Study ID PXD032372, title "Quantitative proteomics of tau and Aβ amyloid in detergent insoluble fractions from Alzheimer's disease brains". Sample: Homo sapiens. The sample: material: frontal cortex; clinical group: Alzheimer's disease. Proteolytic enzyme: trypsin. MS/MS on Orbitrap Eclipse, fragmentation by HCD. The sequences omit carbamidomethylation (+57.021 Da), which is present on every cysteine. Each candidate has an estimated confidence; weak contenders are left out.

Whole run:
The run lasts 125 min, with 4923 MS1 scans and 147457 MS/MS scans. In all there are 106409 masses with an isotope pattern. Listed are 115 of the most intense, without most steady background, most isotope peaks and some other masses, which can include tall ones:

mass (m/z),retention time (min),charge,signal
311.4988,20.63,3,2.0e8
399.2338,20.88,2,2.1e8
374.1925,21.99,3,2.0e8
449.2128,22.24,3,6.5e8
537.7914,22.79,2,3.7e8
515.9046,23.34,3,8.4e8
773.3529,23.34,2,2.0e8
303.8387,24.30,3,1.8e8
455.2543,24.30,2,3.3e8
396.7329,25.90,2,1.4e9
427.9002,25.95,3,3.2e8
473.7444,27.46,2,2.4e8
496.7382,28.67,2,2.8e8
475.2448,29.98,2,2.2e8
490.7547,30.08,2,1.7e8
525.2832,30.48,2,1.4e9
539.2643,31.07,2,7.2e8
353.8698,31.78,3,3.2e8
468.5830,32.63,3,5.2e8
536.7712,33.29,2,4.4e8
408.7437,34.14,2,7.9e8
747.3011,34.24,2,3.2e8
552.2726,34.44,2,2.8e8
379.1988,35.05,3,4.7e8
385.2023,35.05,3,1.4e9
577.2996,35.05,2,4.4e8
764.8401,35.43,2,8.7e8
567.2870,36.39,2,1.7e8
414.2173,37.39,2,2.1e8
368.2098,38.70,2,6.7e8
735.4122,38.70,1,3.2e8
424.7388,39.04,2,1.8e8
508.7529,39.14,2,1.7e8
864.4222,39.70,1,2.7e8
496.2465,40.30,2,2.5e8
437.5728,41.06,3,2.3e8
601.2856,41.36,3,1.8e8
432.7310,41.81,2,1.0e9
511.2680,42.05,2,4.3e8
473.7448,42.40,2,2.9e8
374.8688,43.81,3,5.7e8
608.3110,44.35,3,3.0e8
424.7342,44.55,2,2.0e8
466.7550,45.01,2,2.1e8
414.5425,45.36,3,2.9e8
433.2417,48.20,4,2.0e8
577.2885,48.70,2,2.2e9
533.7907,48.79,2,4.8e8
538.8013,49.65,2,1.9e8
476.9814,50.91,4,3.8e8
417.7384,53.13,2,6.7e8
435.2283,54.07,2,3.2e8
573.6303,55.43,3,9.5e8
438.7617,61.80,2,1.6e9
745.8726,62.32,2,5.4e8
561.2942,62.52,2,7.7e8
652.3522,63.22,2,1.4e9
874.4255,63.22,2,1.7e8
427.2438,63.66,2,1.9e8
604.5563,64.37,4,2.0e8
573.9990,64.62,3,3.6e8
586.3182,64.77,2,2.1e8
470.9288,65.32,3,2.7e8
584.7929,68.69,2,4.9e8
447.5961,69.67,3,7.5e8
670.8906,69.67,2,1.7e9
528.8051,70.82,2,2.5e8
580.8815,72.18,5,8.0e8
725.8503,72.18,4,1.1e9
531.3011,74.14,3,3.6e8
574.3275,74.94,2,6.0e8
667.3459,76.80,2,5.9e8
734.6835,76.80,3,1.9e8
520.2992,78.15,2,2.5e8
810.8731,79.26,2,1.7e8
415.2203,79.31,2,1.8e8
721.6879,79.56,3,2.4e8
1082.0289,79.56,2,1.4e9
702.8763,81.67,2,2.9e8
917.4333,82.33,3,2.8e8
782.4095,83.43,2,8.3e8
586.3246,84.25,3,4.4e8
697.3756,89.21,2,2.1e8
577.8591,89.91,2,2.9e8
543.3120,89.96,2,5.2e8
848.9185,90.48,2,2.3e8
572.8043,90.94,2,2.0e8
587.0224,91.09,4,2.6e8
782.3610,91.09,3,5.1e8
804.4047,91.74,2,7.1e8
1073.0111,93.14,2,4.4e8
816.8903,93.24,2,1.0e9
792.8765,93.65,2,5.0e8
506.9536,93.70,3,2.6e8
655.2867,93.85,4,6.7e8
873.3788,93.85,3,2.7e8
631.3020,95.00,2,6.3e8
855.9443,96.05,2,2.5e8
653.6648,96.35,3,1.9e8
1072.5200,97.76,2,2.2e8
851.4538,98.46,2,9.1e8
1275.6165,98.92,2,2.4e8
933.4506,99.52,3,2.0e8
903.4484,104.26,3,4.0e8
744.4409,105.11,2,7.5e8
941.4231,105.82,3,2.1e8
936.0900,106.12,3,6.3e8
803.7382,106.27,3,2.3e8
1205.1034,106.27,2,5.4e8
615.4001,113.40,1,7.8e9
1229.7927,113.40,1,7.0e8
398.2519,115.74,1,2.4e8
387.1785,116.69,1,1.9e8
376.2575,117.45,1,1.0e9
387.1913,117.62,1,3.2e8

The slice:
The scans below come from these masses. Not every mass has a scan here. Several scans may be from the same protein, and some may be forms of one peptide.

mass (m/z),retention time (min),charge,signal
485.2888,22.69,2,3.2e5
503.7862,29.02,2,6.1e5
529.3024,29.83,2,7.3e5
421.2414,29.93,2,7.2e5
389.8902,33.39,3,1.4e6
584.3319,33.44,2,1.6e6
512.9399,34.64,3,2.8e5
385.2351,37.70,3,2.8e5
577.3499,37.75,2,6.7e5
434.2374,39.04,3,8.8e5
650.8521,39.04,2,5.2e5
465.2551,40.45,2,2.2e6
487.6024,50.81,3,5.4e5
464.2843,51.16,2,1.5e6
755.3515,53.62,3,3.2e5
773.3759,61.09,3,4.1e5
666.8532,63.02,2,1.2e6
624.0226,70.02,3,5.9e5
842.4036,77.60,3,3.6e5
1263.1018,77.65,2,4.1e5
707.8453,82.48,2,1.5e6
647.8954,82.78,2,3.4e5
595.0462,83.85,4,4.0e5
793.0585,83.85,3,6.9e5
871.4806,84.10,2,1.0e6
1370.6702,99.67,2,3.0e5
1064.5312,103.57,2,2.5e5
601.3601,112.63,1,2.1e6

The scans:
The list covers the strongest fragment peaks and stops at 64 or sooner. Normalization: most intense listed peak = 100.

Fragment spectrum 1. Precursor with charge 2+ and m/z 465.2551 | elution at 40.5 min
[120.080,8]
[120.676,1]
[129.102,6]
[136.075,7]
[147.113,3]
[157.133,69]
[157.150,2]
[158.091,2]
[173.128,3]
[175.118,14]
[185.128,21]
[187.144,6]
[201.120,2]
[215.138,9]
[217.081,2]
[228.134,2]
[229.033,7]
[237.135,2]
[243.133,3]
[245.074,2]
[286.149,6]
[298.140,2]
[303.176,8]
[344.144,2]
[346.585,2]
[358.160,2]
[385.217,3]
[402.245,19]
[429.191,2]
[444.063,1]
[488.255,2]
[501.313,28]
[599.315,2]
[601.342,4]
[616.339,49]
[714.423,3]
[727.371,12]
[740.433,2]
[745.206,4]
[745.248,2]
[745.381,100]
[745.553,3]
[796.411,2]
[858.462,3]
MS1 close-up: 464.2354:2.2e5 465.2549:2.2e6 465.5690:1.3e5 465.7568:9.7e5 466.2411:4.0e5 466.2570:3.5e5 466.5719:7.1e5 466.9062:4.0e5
Rank 1: ALEDVVQR
Probability: 99%
Protein: Zinc finger protein 638 (ZNF638, Q14966)
Ions assigned:
157.133 a2
158.091 y1-NH3
175.118 y1
185.128 b2
215.138 int. LE-CO
217.081 int. ED-CO
228.134 int. VQ
243.133 int. LE
245.074 int. ED
286.149 y2-NH3
303.176 y2
344.144 int. EDV
358.160 int. LED
385.217 y3-NH3
402.245 y3
429.191 b4
501.313 y4
599.315 y5-NH3
616.339 y5
727.371 y6-H2O
745.381 y6
858.462 y7

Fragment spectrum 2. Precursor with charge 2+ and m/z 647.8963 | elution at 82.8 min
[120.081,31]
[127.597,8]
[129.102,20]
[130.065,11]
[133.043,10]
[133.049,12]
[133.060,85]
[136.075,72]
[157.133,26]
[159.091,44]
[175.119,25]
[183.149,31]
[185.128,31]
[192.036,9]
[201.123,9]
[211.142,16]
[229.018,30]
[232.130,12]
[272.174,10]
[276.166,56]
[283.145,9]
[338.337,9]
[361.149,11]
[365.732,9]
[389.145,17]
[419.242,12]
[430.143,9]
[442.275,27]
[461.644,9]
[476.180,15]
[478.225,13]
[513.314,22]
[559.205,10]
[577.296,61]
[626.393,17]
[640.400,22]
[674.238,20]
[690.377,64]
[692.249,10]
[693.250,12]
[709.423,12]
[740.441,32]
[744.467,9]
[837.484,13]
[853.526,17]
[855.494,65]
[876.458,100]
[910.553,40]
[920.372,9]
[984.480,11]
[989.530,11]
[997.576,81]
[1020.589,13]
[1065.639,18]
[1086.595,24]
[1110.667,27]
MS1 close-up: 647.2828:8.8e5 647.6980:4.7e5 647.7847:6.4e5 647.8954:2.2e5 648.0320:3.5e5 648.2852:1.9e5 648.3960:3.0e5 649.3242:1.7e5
Rank 1: AIISGLNLAPVAR
Probability: 99%
Protein: Rap guanine nucleotide exchange factor 2 (RAPGEF2, Q9Y4G8)
Ions assigned:
157.133 a2
175.119 y1
185.128 b2
442.275 y4
513.314 y5
626.393 y6
740.441 y7
853.526 b9
910.553 y9
997.576 y10
1110.667 y11

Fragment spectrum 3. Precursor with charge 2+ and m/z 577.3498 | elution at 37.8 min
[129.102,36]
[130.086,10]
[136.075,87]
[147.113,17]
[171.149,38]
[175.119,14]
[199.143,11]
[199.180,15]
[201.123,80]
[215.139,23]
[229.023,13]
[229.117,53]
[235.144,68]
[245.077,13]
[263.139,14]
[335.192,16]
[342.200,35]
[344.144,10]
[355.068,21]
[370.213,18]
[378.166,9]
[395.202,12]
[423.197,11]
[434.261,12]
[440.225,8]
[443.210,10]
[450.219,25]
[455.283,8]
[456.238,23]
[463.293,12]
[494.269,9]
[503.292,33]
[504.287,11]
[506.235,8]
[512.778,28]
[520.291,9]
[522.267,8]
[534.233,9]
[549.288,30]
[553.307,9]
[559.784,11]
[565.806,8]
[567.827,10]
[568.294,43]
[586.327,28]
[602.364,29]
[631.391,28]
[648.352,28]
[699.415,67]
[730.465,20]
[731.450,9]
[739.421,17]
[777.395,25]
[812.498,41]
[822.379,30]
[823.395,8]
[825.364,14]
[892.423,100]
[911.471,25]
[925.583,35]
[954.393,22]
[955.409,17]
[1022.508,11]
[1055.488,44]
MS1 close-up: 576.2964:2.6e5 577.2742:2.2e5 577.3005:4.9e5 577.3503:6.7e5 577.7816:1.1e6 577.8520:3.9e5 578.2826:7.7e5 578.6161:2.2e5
Rank 1: DILILSSHKK
Probability: 99%
Protein: Zinc finger protein 638 (ZNF638, Q14966)
Ions assigned:
129.102 y1-H2O
130.086 y1-NH3
147.113 y1
201.123 a2
229.117 b2
342.200 b3
440.225 int. SSHK
455.283 b4
463.293 y8 2+
586.327 y5
699.415 y6
812.498 y7
925.583 y8

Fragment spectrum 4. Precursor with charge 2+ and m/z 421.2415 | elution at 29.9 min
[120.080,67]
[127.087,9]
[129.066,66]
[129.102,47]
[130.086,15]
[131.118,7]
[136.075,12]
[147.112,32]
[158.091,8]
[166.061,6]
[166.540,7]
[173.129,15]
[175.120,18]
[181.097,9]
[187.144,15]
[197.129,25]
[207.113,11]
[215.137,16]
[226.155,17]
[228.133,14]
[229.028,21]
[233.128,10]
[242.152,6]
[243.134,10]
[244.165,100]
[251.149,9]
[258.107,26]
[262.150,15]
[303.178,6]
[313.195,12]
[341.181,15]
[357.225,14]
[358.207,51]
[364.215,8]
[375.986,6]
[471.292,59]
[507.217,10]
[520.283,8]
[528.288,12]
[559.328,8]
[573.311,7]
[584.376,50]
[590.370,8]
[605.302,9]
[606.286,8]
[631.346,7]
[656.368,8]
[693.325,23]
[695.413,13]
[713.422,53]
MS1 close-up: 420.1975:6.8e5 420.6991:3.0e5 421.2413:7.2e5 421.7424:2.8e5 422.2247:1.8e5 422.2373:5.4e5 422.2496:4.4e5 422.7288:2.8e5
Rank 1: GAEIINPK
Probability: 99%
Protein: Zinc finger protein 638 (ZNF638, Q14966)
Ions assigned:
129.066 b2
129.102 y1-H2O
130.086 y1-NH3
147.112 y1
215.137 int. EI-CO
226.155 y2-H2O
228.133 int. IN
243.134 int. EI
244.165 y2
258.107 b3
341.181 y3-NH3
358.207 y3
471.292 y4
584.376 y5
695.413 y6-H2O
713.422 y6

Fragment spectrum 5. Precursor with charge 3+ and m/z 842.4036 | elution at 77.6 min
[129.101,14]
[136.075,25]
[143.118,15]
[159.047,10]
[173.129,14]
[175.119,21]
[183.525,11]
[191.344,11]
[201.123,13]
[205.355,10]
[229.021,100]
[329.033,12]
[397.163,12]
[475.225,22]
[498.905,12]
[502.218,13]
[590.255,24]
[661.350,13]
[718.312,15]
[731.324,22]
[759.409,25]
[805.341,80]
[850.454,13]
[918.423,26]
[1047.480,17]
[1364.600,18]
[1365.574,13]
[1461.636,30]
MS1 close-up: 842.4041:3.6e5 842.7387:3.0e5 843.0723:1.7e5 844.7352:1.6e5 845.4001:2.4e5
Rank 1: GLYATATVISSPSTEELSQDQGDR
Probability: 90%
Protein: Rap guanine nucleotide exchange factor 2 (RAPGEF2, Q9Y4G8)
Ions assigned:
136.075 immonium Y
143.118 a2
173.129 int. TV-CO
175.119 y1
201.123 int. TV
475.225 y4
590.255 y5
718.312 y6
731.324 y13 2+
759.409 b8-H2O
805.341 y7
918.423 y8
1047.480 y9
1364.600 y12
1461.636 y13

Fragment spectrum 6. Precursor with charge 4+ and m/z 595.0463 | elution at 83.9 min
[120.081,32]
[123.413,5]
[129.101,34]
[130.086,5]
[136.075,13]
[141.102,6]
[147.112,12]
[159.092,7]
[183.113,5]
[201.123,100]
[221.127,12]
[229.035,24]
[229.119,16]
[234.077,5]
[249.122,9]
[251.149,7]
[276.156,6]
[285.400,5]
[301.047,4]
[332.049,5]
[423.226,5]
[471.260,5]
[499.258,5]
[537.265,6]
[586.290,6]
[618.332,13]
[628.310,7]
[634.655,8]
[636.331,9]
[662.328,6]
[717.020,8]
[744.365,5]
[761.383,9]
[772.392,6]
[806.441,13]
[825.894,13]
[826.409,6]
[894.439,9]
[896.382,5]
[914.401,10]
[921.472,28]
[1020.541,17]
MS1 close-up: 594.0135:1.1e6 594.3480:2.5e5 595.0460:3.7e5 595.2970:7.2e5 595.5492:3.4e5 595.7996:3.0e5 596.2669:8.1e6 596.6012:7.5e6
Rank 1: DLTFLHEGNDSKVDGLVNFEK
Probability: 99%
Protein: Rap guanine nucleotide exchange factor 2 (RAPGEF2, Q9Y4G8)
Ions assigned:
120.081 immonium F
129.101 y1-H2O
130.086 y1-NH3
147.112 y1
201.123 a2
221.127 int. TF-CO
229.119 b2
249.122 int. TF
251.149 int. LH
276.156 y2
423.226 y3
537.265 y4
618.332 y11 2+
636.331 y5
717.020 y19 3+
744.365 b20 3+
761.383 y14 2+
806.441 y7
825.894 y15 2+
894.439 y16 2+
921.472 y8
1020.541 y9

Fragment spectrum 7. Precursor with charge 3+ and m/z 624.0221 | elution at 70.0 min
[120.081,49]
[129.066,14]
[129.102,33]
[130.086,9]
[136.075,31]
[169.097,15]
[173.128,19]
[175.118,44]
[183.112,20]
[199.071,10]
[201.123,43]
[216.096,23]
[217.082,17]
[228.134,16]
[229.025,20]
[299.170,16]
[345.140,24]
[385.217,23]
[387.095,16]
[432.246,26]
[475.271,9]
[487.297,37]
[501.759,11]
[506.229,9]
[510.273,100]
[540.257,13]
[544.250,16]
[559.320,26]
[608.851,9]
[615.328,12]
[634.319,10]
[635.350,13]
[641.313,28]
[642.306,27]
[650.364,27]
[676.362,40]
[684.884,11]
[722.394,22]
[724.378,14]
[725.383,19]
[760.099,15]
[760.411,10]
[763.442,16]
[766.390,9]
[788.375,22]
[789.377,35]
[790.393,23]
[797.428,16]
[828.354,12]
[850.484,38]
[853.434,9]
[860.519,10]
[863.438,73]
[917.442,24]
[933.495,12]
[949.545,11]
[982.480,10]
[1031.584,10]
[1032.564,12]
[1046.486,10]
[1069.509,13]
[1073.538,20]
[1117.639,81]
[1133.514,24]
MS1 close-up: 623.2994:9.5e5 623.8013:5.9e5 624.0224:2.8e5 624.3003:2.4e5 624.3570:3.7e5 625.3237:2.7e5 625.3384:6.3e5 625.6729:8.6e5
Rank 1: INQGLQVPAVSLYPSRK
Probability: 99%
Protein: Rap guanine nucleotide exchange factor 2 (RAPGEF2, Q9Y4G8)
Ions assigned:
129.102 y1-H2O
130.086 y1-NH3
136.075 immonium Y
228.134 b2
299.170 int. QGL
475.271 y8 2+
487.297 y4
559.320 y10 2+
608.851 y11 2+
650.364 y5
763.442 y6
850.484 b8
949.545 y8
1117.639 y10

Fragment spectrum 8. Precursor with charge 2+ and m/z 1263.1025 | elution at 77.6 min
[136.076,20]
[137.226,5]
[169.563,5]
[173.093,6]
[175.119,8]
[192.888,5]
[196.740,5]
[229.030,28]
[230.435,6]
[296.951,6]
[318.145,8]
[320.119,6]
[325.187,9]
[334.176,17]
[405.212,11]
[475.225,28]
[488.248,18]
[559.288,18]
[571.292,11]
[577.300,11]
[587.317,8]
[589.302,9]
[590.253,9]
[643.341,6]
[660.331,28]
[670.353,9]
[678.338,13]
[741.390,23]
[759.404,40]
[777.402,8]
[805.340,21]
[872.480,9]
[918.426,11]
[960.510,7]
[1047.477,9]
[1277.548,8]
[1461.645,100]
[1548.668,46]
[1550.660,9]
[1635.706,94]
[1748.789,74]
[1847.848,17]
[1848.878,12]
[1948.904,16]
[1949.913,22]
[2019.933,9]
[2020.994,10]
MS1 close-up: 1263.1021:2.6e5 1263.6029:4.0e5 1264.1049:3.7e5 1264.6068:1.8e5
Same neutral mass as scan 5, in a different charge state and at about the same time. Recurring here: that scan's y1, y4, y5, y7, y8, y9 and y13.
Rank 1: GLYATATVISSPSTEELSQDQGDR
Probability: 99%
Protein: Rap guanine nucleotide exchange factor 2 (RAPGEF2, Q9Y4G8)
Ions assigned:
136.076 immonium Y
173.093 int. AT
175.119 y1
334.176 b3
405.212 b4
475.225 y4
488.248 b5-H2O
559.288 b6-H2O
577.300 b6
590.253 y5
660.331 b7-H2O
678.338 b7
759.404 b8-H2O
777.402 b8
805.340 y7
872.480 b9-H2O
918.426 y8
1047.477 y9
1277.548 y11
1461.645 y13
1548.668 y14
1635.706 y15
1748.789 y16
1847.848 y17
1948.904 y18
1949.913 y18 M+1
2019.933 y19

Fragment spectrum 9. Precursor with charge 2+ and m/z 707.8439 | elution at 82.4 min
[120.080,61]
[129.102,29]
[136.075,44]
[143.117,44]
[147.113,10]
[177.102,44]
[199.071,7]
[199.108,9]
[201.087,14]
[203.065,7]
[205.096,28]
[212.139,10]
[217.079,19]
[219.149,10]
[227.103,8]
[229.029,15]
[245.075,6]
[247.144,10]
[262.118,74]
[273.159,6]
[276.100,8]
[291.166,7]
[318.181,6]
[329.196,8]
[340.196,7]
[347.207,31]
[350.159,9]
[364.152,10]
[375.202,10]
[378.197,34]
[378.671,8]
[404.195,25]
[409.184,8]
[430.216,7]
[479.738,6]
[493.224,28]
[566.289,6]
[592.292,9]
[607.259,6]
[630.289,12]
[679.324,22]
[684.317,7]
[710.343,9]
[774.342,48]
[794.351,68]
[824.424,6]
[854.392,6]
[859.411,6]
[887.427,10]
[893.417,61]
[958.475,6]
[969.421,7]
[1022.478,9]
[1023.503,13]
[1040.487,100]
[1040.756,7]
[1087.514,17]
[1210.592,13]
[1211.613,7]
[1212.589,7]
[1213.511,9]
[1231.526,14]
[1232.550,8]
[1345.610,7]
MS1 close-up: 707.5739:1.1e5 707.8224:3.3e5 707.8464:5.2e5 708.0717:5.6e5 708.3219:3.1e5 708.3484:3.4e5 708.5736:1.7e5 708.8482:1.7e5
Rank 1: GFGIFVDSVDSGSK
Probability: 99%
Protein: Rap guanine nucleotide exchange factor 2 (RAPGEF2, Q9Y4G8)
Ions assigned:
120.080 immonium F
129.102 y1-H2O
147.113 y1
177.102 a2
203.065 int. DS
205.096 b2
219.149 int. FV-CO
247.144 int. FV
262.118 b3
291.166 y3
318.181 int. FGI
347.207 a4
375.202 b4
378.197 y4
493.224 y5
592.292 y6
679.324 y7
794.351 y8
893.417 y9
1022.478 y10-H2O
1040.487 y10
1210.592 y12
Another precursor seems to contribute: KM[+15.9949]GAPESGLAEYLFDKHTLGDSDNES/4 at m/z 707.57, with b4 404.195, b6 630.289, b8 774.342, b9 887.427

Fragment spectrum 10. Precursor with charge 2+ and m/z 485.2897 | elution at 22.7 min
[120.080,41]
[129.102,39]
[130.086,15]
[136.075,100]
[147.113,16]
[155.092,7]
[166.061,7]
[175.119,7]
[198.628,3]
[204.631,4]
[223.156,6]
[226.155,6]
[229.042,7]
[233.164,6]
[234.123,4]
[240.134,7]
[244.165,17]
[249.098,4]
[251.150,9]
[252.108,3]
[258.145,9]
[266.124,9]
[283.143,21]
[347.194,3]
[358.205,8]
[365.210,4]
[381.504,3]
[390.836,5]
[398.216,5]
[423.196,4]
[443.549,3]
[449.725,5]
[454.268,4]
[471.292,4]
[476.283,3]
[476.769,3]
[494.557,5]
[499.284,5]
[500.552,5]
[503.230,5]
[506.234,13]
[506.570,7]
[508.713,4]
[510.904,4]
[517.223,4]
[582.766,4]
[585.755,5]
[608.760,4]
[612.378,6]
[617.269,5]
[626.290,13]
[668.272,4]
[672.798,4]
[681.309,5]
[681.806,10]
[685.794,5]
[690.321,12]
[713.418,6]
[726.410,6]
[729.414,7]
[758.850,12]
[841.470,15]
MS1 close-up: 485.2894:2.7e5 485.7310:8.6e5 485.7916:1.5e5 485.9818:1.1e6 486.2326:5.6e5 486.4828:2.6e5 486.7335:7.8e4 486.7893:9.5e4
Relative to scan 4, this peptide measures about 128.10 Da heavier. Shared peaks include that scan's y1, y2, y3, y4 and y6.
Rank 1: KGAEIINPK
Probability: 99%
Protein: Zinc finger protein 638 (ZNF638, Q14966)
Ions assigned:
129.102 y1-H2O
130.086 y1-NH3
147.113 y1
226.155 y2-H2O
240.134 b3-NH3
244.165 y2
358.205 y3
454.268 y4-NH3
471.292 y4
476.283 prec-H2O 2+
476.769 prec-NH3 2+
499.284 b5
612.378 b6
713.418 y6
726.410 b7
841.470 y8

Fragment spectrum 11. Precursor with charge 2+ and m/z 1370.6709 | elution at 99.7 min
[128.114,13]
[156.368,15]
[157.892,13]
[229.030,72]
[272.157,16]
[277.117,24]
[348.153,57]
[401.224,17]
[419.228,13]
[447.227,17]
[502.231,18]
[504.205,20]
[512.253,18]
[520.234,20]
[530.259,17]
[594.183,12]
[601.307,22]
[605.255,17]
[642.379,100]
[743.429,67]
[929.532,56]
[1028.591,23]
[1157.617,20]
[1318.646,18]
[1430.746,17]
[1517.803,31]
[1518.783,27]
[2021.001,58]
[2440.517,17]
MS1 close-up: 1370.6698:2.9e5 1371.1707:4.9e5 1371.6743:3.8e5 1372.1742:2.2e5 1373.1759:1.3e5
Rank 1: EFAVTATPDQYSLCEVSVTPEGVIK
Probability: 90%
Protein: Rap guanine nucleotide exchange factor 2 (RAPGEF2, Q9Y4G8)
Ions assigned:
272.157 int. AVT
277.117 b2
348.153 b3
419.228 a4
447.227 b4
502.231 int. LCEV
504.205 int. PDQY
530.259 b5-H2O
601.307 b6-H2O
642.379 y6
743.429 y7
929.532 y9
1028.591 y10
1430.746 y13
1517.803 y14
2021.001 y18

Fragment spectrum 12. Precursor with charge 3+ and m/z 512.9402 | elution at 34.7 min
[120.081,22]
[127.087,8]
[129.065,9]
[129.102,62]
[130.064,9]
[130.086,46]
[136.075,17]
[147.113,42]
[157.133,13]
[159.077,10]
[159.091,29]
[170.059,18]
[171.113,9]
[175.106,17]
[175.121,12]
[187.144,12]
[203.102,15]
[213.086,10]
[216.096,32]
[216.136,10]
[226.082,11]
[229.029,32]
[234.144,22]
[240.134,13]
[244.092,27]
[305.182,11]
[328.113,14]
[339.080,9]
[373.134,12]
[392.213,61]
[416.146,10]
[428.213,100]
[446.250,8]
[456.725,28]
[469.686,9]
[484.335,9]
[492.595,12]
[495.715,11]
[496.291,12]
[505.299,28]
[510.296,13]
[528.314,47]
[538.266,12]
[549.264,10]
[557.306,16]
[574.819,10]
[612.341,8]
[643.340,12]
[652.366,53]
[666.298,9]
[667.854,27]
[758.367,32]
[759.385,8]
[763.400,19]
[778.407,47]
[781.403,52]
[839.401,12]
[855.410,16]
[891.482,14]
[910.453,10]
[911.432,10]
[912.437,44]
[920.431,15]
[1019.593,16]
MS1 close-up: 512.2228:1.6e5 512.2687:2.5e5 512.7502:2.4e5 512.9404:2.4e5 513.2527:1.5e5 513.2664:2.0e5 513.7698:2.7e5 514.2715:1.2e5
Rank 1: TTWEKLPNKYEK
Probability: 99%
Protein: Rap guanine nucleotide exchange factor 2 (RAPGEF2, Q9Y4G8)
Ions assigned:
129.102 y1-H2O
130.086 y1-NH3
136.075 immonium Y
147.113 y1
159.091 immonium W
175.106 a2
203.102 b2
446.250 y7 2+
510.296 y8 2+
557.306 int. WEKL
574.819 y9 2+
667.854 y10 2+
778.407 y6
891.482 y7
1019.593 y8
Another precursor seems to contribute: LGPDDPNVAK/2 at m/z 513.27, with b2 171.113, y5 528.314, y6 643.340, y7 758.367, y9 912.437

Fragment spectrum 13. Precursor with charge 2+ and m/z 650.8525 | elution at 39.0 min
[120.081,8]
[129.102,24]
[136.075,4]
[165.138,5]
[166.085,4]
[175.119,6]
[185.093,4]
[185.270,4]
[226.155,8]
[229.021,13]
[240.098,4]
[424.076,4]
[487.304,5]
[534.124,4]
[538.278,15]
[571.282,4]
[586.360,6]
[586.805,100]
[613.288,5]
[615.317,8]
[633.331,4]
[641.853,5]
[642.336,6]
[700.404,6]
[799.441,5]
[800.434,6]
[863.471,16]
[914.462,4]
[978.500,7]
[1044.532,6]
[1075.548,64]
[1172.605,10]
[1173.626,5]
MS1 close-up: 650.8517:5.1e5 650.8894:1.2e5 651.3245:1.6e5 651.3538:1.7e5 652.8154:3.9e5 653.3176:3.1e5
Rank 1: KPPDYNVALQR
Probability: 99%
Protein: Rap guanine nucleotide exchange factor 2 (RAPGEF2, Q9Y4G8)
Ions assigned:
136.075 immonium Y
175.119 y1
226.155 b2
487.304 y4
538.278 y9 2+
586.360 y5
586.805 y10 2+
641.853 prec-H2O 2+
642.336 prec-NH3 2+
700.404 y6
863.471 y7
978.500 y8
1075.548 y9
1172.605 y10

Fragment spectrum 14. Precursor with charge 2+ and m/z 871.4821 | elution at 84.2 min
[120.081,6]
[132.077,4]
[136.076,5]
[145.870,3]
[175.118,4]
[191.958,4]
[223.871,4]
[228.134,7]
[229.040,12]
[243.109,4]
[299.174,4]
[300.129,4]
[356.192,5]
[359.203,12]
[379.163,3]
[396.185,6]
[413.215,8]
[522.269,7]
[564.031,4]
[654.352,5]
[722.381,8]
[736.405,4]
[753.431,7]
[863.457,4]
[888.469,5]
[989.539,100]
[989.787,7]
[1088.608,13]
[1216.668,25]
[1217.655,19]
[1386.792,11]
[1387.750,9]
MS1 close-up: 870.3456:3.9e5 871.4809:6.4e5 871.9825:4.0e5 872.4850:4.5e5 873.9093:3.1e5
Relative to scan 7, the neutral mass is about 128.09 Da lighter. The peaks in common include that scan's b2. Shifted by that mass: that scan's y4 to 359.203 (y3 here), y5 to 522.269 (y4 here), y10 to 989.539 (y9 here).
Rank 1: INQGLQVPAVSLYPSR
Probability: 99%
Protein: Rap guanine nucleotide exchange factor 2 (RAPGEF2, Q9Y4G8)
Ions assigned:
136.076 immonium Y
175.118 y1
228.134 b2
243.109 int. NQ
300.129 int. NQG
356.192 b3
359.203 y3
396.185 b4-NH3
413.215 b4
522.269 y4
654.352 b6
722.381 y6
736.405 b7-NH3
753.431 b7
989.539 y9
1088.608 y10
1216.668 y11

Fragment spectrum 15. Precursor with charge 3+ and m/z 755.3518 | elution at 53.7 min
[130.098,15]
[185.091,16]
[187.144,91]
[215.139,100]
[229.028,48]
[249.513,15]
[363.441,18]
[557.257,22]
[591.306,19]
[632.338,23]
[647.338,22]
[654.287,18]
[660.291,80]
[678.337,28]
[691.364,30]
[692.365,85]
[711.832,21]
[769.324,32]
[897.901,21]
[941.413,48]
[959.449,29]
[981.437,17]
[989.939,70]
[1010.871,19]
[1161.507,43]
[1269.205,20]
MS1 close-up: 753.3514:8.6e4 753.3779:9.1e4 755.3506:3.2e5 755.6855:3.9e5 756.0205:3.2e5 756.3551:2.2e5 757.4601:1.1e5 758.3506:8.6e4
Rank 1: TLAPSGTVDNFSDSGHSEISSR
Probability: 90%
Protein: Rap guanine nucleotide exchange factor 2 (RAPGEF2, Q9Y4G8)
Ions assigned:
185.091 int. PS
187.144 a2
215.139 b2
557.257 int. PSGTVD
591.306 y5
660.291 y19 3+
678.337 y6
769.324 y14 2+
897.901 y17 2+
941.413 y18 2+
959.449 y9
981.437 y19-NH3 2+
989.939 y19 2+
1161.507 y11

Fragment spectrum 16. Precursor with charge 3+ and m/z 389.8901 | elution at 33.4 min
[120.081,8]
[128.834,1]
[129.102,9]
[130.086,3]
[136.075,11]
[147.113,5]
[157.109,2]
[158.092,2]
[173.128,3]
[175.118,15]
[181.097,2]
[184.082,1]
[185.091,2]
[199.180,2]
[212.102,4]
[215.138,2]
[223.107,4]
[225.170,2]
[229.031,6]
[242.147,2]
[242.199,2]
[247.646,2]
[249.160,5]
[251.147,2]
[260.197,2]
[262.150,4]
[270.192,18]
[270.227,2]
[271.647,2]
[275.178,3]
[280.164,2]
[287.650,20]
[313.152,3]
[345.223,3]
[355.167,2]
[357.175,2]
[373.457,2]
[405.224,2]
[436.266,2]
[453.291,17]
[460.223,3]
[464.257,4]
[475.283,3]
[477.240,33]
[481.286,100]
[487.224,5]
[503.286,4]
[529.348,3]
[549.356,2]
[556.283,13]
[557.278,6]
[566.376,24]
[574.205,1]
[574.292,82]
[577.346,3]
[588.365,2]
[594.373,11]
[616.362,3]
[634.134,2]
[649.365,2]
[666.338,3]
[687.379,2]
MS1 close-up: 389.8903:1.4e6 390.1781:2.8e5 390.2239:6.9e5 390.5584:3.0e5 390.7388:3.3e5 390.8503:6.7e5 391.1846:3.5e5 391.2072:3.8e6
Rank 1: RLPNLPSQSR
Probability: 99%
Protein: Zinc finger protein 638 (ZNF638, Q14966)
Ions assigned:
157.109 y1-H2O
158.092 y1-NH3
175.118 y1
185.091 int. PS
212.102 int. PN
242.199 a2
262.150 y2
270.192 b2
287.650 y5 2+
313.152 int. PSQ
453.291 a4
464.257 b4-NH3
477.240 y4
481.286 b4
556.283 y5-H2O
566.376 a5
574.292 y5
577.346 b5-NH3
594.373 b5
687.379 y6

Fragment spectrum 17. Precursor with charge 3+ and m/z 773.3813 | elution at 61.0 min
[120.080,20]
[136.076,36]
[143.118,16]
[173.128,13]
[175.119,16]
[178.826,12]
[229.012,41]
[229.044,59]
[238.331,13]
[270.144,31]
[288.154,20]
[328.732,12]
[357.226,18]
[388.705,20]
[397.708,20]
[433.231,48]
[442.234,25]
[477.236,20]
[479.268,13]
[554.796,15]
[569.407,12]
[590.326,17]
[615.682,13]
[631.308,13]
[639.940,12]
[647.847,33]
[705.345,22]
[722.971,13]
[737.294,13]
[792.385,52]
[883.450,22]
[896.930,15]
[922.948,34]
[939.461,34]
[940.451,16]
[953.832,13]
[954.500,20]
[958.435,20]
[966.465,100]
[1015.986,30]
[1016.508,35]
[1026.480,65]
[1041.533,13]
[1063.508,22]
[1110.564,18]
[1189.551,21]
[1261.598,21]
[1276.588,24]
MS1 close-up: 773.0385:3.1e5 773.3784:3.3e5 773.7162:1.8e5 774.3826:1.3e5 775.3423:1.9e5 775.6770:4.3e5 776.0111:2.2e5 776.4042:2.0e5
Rank 1: SSIVSNSSFDSVPVSLHDERR
Probability: 90%
Protein: Rap guanine nucleotide exchange factor 2 (RAPGEF2, Q9Y4G8)
Ions assigned:
120.080 immonium F
175.119 y1
270.144 b3-H2O
288.154 b3
554.796 y9 2+
647.847 y11 2+
922.948 y16 2+
966.465 y17 2+
1063.508 b20-H2O 2+
Another precursor seems to contribute: RLSPPSSSAASSYSFSDLNSTR/3 at m/z 773.04, with b3 357.226, y5 590.326, y7 792.385, b10 954.500, y9 1026.480, b11 1041.533, y10 1189.551, y11 1276.588

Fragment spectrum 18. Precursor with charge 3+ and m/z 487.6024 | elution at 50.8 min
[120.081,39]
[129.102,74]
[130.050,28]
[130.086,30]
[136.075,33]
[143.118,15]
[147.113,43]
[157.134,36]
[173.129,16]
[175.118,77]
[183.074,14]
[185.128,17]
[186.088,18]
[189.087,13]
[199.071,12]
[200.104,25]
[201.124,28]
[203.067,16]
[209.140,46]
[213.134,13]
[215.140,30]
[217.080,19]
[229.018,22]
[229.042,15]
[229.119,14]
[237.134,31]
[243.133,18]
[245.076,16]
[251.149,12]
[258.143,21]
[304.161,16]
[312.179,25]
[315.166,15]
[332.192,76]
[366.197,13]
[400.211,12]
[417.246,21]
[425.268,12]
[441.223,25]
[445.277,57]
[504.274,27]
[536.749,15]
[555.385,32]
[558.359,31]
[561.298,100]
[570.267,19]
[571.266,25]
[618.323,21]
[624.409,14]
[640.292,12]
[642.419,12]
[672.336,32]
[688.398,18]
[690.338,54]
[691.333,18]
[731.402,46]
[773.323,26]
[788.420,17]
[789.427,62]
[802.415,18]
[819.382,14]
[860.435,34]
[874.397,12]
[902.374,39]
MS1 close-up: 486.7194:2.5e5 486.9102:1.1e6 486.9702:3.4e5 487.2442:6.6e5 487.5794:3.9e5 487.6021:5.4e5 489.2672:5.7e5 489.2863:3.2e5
Rank 1: KILSLSEEGSLER
Probability: 99%
Protein: Rap guanine nucleotide exchange factor 2 (RAPGEF2, Q9Y4G8)
Ions assigned:
175.118 y1
258.143 int. GSL
304.161 y2
417.246 y3
425.268 b4-NH3
504.274 y4
555.385 b5
561.298 y5
624.409 b6-H2O
642.419 b6
672.336 y6-H2O
690.338 y6
819.382 y7

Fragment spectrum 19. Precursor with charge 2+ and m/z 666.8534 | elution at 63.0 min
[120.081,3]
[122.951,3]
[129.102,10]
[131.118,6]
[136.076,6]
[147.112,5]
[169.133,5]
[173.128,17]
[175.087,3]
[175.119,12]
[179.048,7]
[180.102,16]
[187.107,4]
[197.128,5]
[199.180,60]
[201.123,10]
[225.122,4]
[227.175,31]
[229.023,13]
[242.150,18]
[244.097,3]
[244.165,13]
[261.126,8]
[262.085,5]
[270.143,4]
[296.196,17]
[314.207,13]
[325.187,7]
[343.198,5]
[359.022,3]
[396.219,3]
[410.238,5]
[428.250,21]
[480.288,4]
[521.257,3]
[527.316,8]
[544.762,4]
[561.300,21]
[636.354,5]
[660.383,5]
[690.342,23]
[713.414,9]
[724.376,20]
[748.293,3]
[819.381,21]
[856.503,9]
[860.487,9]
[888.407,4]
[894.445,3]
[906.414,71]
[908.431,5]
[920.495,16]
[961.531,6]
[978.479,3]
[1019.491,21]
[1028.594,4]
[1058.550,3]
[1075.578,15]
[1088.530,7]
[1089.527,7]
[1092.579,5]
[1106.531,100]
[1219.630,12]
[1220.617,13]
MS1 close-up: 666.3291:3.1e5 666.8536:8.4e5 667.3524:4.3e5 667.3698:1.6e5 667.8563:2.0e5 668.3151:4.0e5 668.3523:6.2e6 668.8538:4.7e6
Compared with scan 18, the neutral mass is about 128.09 Da lighter. Shared peaks include scan 18's y1, y5, y6 and y7.
Rank 1: ILSLSEEGSLER
Probability: 99%
Protein: Rap guanine nucleotide exchange factor 2 (RAPGEF2, Q9Y4G8)
Ions assigned:
173.128 int. LS-CO
175.119 y1
199.180 a2
201.123 int. LS
227.175 b2
296.196 b3-H2O
314.207 b3
544.762 y10-H2O 2+
561.300 y5
690.342 y6
819.381 y7
888.407 y8-H2O
906.414 y8
1019.491 y9
1088.530 y10-H2O
1089.527 y10-H2O M+1
1106.531 y10

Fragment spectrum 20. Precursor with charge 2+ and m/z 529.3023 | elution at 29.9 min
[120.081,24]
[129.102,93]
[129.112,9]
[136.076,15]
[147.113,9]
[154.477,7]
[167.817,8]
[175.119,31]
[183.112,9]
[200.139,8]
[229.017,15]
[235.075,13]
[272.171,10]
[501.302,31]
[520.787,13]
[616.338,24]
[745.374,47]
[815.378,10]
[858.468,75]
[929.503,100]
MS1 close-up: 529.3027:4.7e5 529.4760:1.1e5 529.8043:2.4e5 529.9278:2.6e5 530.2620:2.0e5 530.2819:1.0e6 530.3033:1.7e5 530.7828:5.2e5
Against scan 1, the neutral mass is about 128.09 Da heavier. Shared peaks include that scan's y1, y5, y6 and y7.
Rank 1: KALEDVVQR
Probability: 99%
Protein: Zinc finger protein 638 (ZNF638, Q14966)
Ions assigned:
129.112 immonium R
175.119 y1
183.112 b2-NH3
200.139 b2
520.787 prec-NH3 2+
616.338 y5
745.374 y6
858.468 y7
929.503 y8

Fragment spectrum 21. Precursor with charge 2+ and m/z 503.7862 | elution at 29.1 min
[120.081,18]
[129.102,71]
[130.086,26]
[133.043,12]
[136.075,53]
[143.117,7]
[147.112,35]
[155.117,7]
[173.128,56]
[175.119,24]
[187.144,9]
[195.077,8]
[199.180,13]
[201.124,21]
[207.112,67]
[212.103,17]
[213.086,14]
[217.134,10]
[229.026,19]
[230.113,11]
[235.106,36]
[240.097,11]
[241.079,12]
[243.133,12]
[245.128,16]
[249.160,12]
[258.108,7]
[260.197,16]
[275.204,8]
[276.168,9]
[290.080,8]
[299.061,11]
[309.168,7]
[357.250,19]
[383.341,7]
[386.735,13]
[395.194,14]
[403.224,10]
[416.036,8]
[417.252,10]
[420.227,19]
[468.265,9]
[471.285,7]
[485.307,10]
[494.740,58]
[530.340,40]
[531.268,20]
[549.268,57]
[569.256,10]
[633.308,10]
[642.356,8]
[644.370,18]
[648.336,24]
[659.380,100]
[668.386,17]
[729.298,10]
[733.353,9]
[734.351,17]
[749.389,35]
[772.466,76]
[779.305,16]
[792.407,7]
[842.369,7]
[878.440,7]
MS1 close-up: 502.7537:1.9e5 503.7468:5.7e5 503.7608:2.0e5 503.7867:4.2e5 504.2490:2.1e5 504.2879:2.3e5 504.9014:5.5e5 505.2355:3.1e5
Rank 1: AYIEINRK
Probability: 99%
Protein: Zinc finger protein 638 (ZNF638, Q14966)
Ions assigned:
129.102 y1-H2O
130.086 y1-NH3
136.075 immonium Y
147.112 y1
207.112 a2
235.106 b2
386.735 y6 2+
417.252 y3
468.265 y7 2+
530.340 y4
642.356 y5-NH3
659.380 y5
772.466 y6

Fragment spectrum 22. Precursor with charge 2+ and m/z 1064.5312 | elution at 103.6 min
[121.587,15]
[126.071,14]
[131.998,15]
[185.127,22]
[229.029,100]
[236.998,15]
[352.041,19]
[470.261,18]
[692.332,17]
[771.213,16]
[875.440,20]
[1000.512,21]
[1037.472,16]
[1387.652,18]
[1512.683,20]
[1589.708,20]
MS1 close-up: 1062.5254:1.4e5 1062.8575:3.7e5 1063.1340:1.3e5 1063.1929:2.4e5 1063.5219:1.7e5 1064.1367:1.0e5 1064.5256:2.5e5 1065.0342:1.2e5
Rank 1: AILQLDSPESAQSMYSFLK
Probability: 60%
Protein: Zinc finger protein 638 (ZNF638, Q14966), if the peptide is right
Ions assigned:
185.127 b2
470.261 int. LQLD
875.440 y7
1387.652 y12
1589.708 y14

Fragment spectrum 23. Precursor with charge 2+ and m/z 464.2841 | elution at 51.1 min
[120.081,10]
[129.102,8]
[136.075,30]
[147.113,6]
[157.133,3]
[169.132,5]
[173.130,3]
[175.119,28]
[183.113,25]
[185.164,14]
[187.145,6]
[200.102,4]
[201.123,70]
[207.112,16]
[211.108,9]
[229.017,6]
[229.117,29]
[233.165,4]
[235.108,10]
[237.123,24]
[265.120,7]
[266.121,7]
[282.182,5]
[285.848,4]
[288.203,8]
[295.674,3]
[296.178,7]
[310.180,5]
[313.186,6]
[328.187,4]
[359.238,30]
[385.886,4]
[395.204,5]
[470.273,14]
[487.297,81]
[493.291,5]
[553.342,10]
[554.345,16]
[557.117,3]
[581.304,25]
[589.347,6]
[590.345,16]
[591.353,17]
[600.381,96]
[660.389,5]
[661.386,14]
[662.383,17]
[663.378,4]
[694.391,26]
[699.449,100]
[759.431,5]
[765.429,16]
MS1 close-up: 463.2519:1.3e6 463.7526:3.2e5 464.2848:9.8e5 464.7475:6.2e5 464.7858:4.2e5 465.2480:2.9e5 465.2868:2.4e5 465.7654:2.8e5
Rank 1: EVVIQAIR
Probability: 99%
Protein: Rap guanine nucleotide exchange factor 2 (RAPGEF2, Q9Y4G8)
Ions assigned:
175.119 y1
200.102 int. QA
201.123 a2
211.108 b2-H2O
229.117 b2
288.203 y2
310.180 b3-H2O
313.186 int. IQA
328.187 b3
359.238 y3
470.273 y4-NH3
487.297 y4
600.381 y5
699.449 y6

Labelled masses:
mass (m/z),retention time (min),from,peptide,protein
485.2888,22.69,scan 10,KGAEIINPK,ZNF638
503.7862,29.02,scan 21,AYIEINRK,ZNF638
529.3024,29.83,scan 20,KALEDVVQR,ZNF638
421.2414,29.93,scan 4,GAEIINPK,ZNF638
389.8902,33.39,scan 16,RLPNLPSQSR,ZNF638
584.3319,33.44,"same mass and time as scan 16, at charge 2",RLPNLPSQSR,ZNF638
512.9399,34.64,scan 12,TTWEKLPNKYEK,RAPGEF2
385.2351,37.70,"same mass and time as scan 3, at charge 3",DILILSSHKK,ZNF638
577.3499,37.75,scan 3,DILILSSHKK,ZNF638
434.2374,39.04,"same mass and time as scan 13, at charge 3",KPPDYNVALQR,RAPGEF2
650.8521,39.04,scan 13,KPPDYNVALQR,RAPGEF2
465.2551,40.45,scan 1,ALEDVVQR,ZNF638
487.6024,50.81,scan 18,KILSLSEEGSLER,RAPGEF2
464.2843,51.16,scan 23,EVVIQAIR,RAPGEF2
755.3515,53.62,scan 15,TLAPSGTVDNFSDSGHSEISSR,RAPGEF2
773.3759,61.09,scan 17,SSIVSNSSFDSVPVSLHDERR,RAPGEF2
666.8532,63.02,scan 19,ILSLSEEGSLER,RAPGEF2
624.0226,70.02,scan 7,INQGLQVPAVSLYPSRK,RAPGEF2
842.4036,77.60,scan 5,GLYATATVISSPSTEELSQDQGDR,RAPGEF2
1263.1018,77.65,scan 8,GLYATATVISSPSTEELSQDQGDR,RAPGEF2
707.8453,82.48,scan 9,GFGIFVDSVDSGSK,RAPGEF2
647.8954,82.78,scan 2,AIISGLNLAPVAR,RAPGEF2
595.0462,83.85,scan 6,DLTFLHEGNDSKVDGLVNFEK,RAPGEF2
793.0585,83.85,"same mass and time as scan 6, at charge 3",DLTFLHEGNDSKVDGLVNFEK,RAPGEF2
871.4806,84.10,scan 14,INQGLQVPAVSLYPSR,RAPGEF2
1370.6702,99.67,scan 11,EFAVTATPDQYSLCEVSVTPEGVIK,RAPGEF2
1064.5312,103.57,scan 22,AILQLDSPESAQSMYSFLK (uncertain),"ZNF638, if the peptide is right"
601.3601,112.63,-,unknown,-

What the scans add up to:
- Scans 1, 3, 4, 10, 16, 20 and 21: 7 peptides of Zinc finger protein 638 (ZNF638, Q14966). These scans cover residues 185-194, 576-584, 934-951 and 1212-1220 of its 1978 residues. Scan 22 may belong here too.
- Scans 2, 5, 6, 7, 8, 9, 11, 12, 13, 14, 15, 17, 18, 19 and 23: 14 peptides of Rap guanine nucleotide exchange factor 2 (RAPGEF2, Q9Y4G8). These scans cover residues 408-421, 632-664, 809-821, 824-835, 876-896, 1050-1066, 1086-1098, 1130-1172, 1213-1236 and 1424-1434 of its 1499 residues.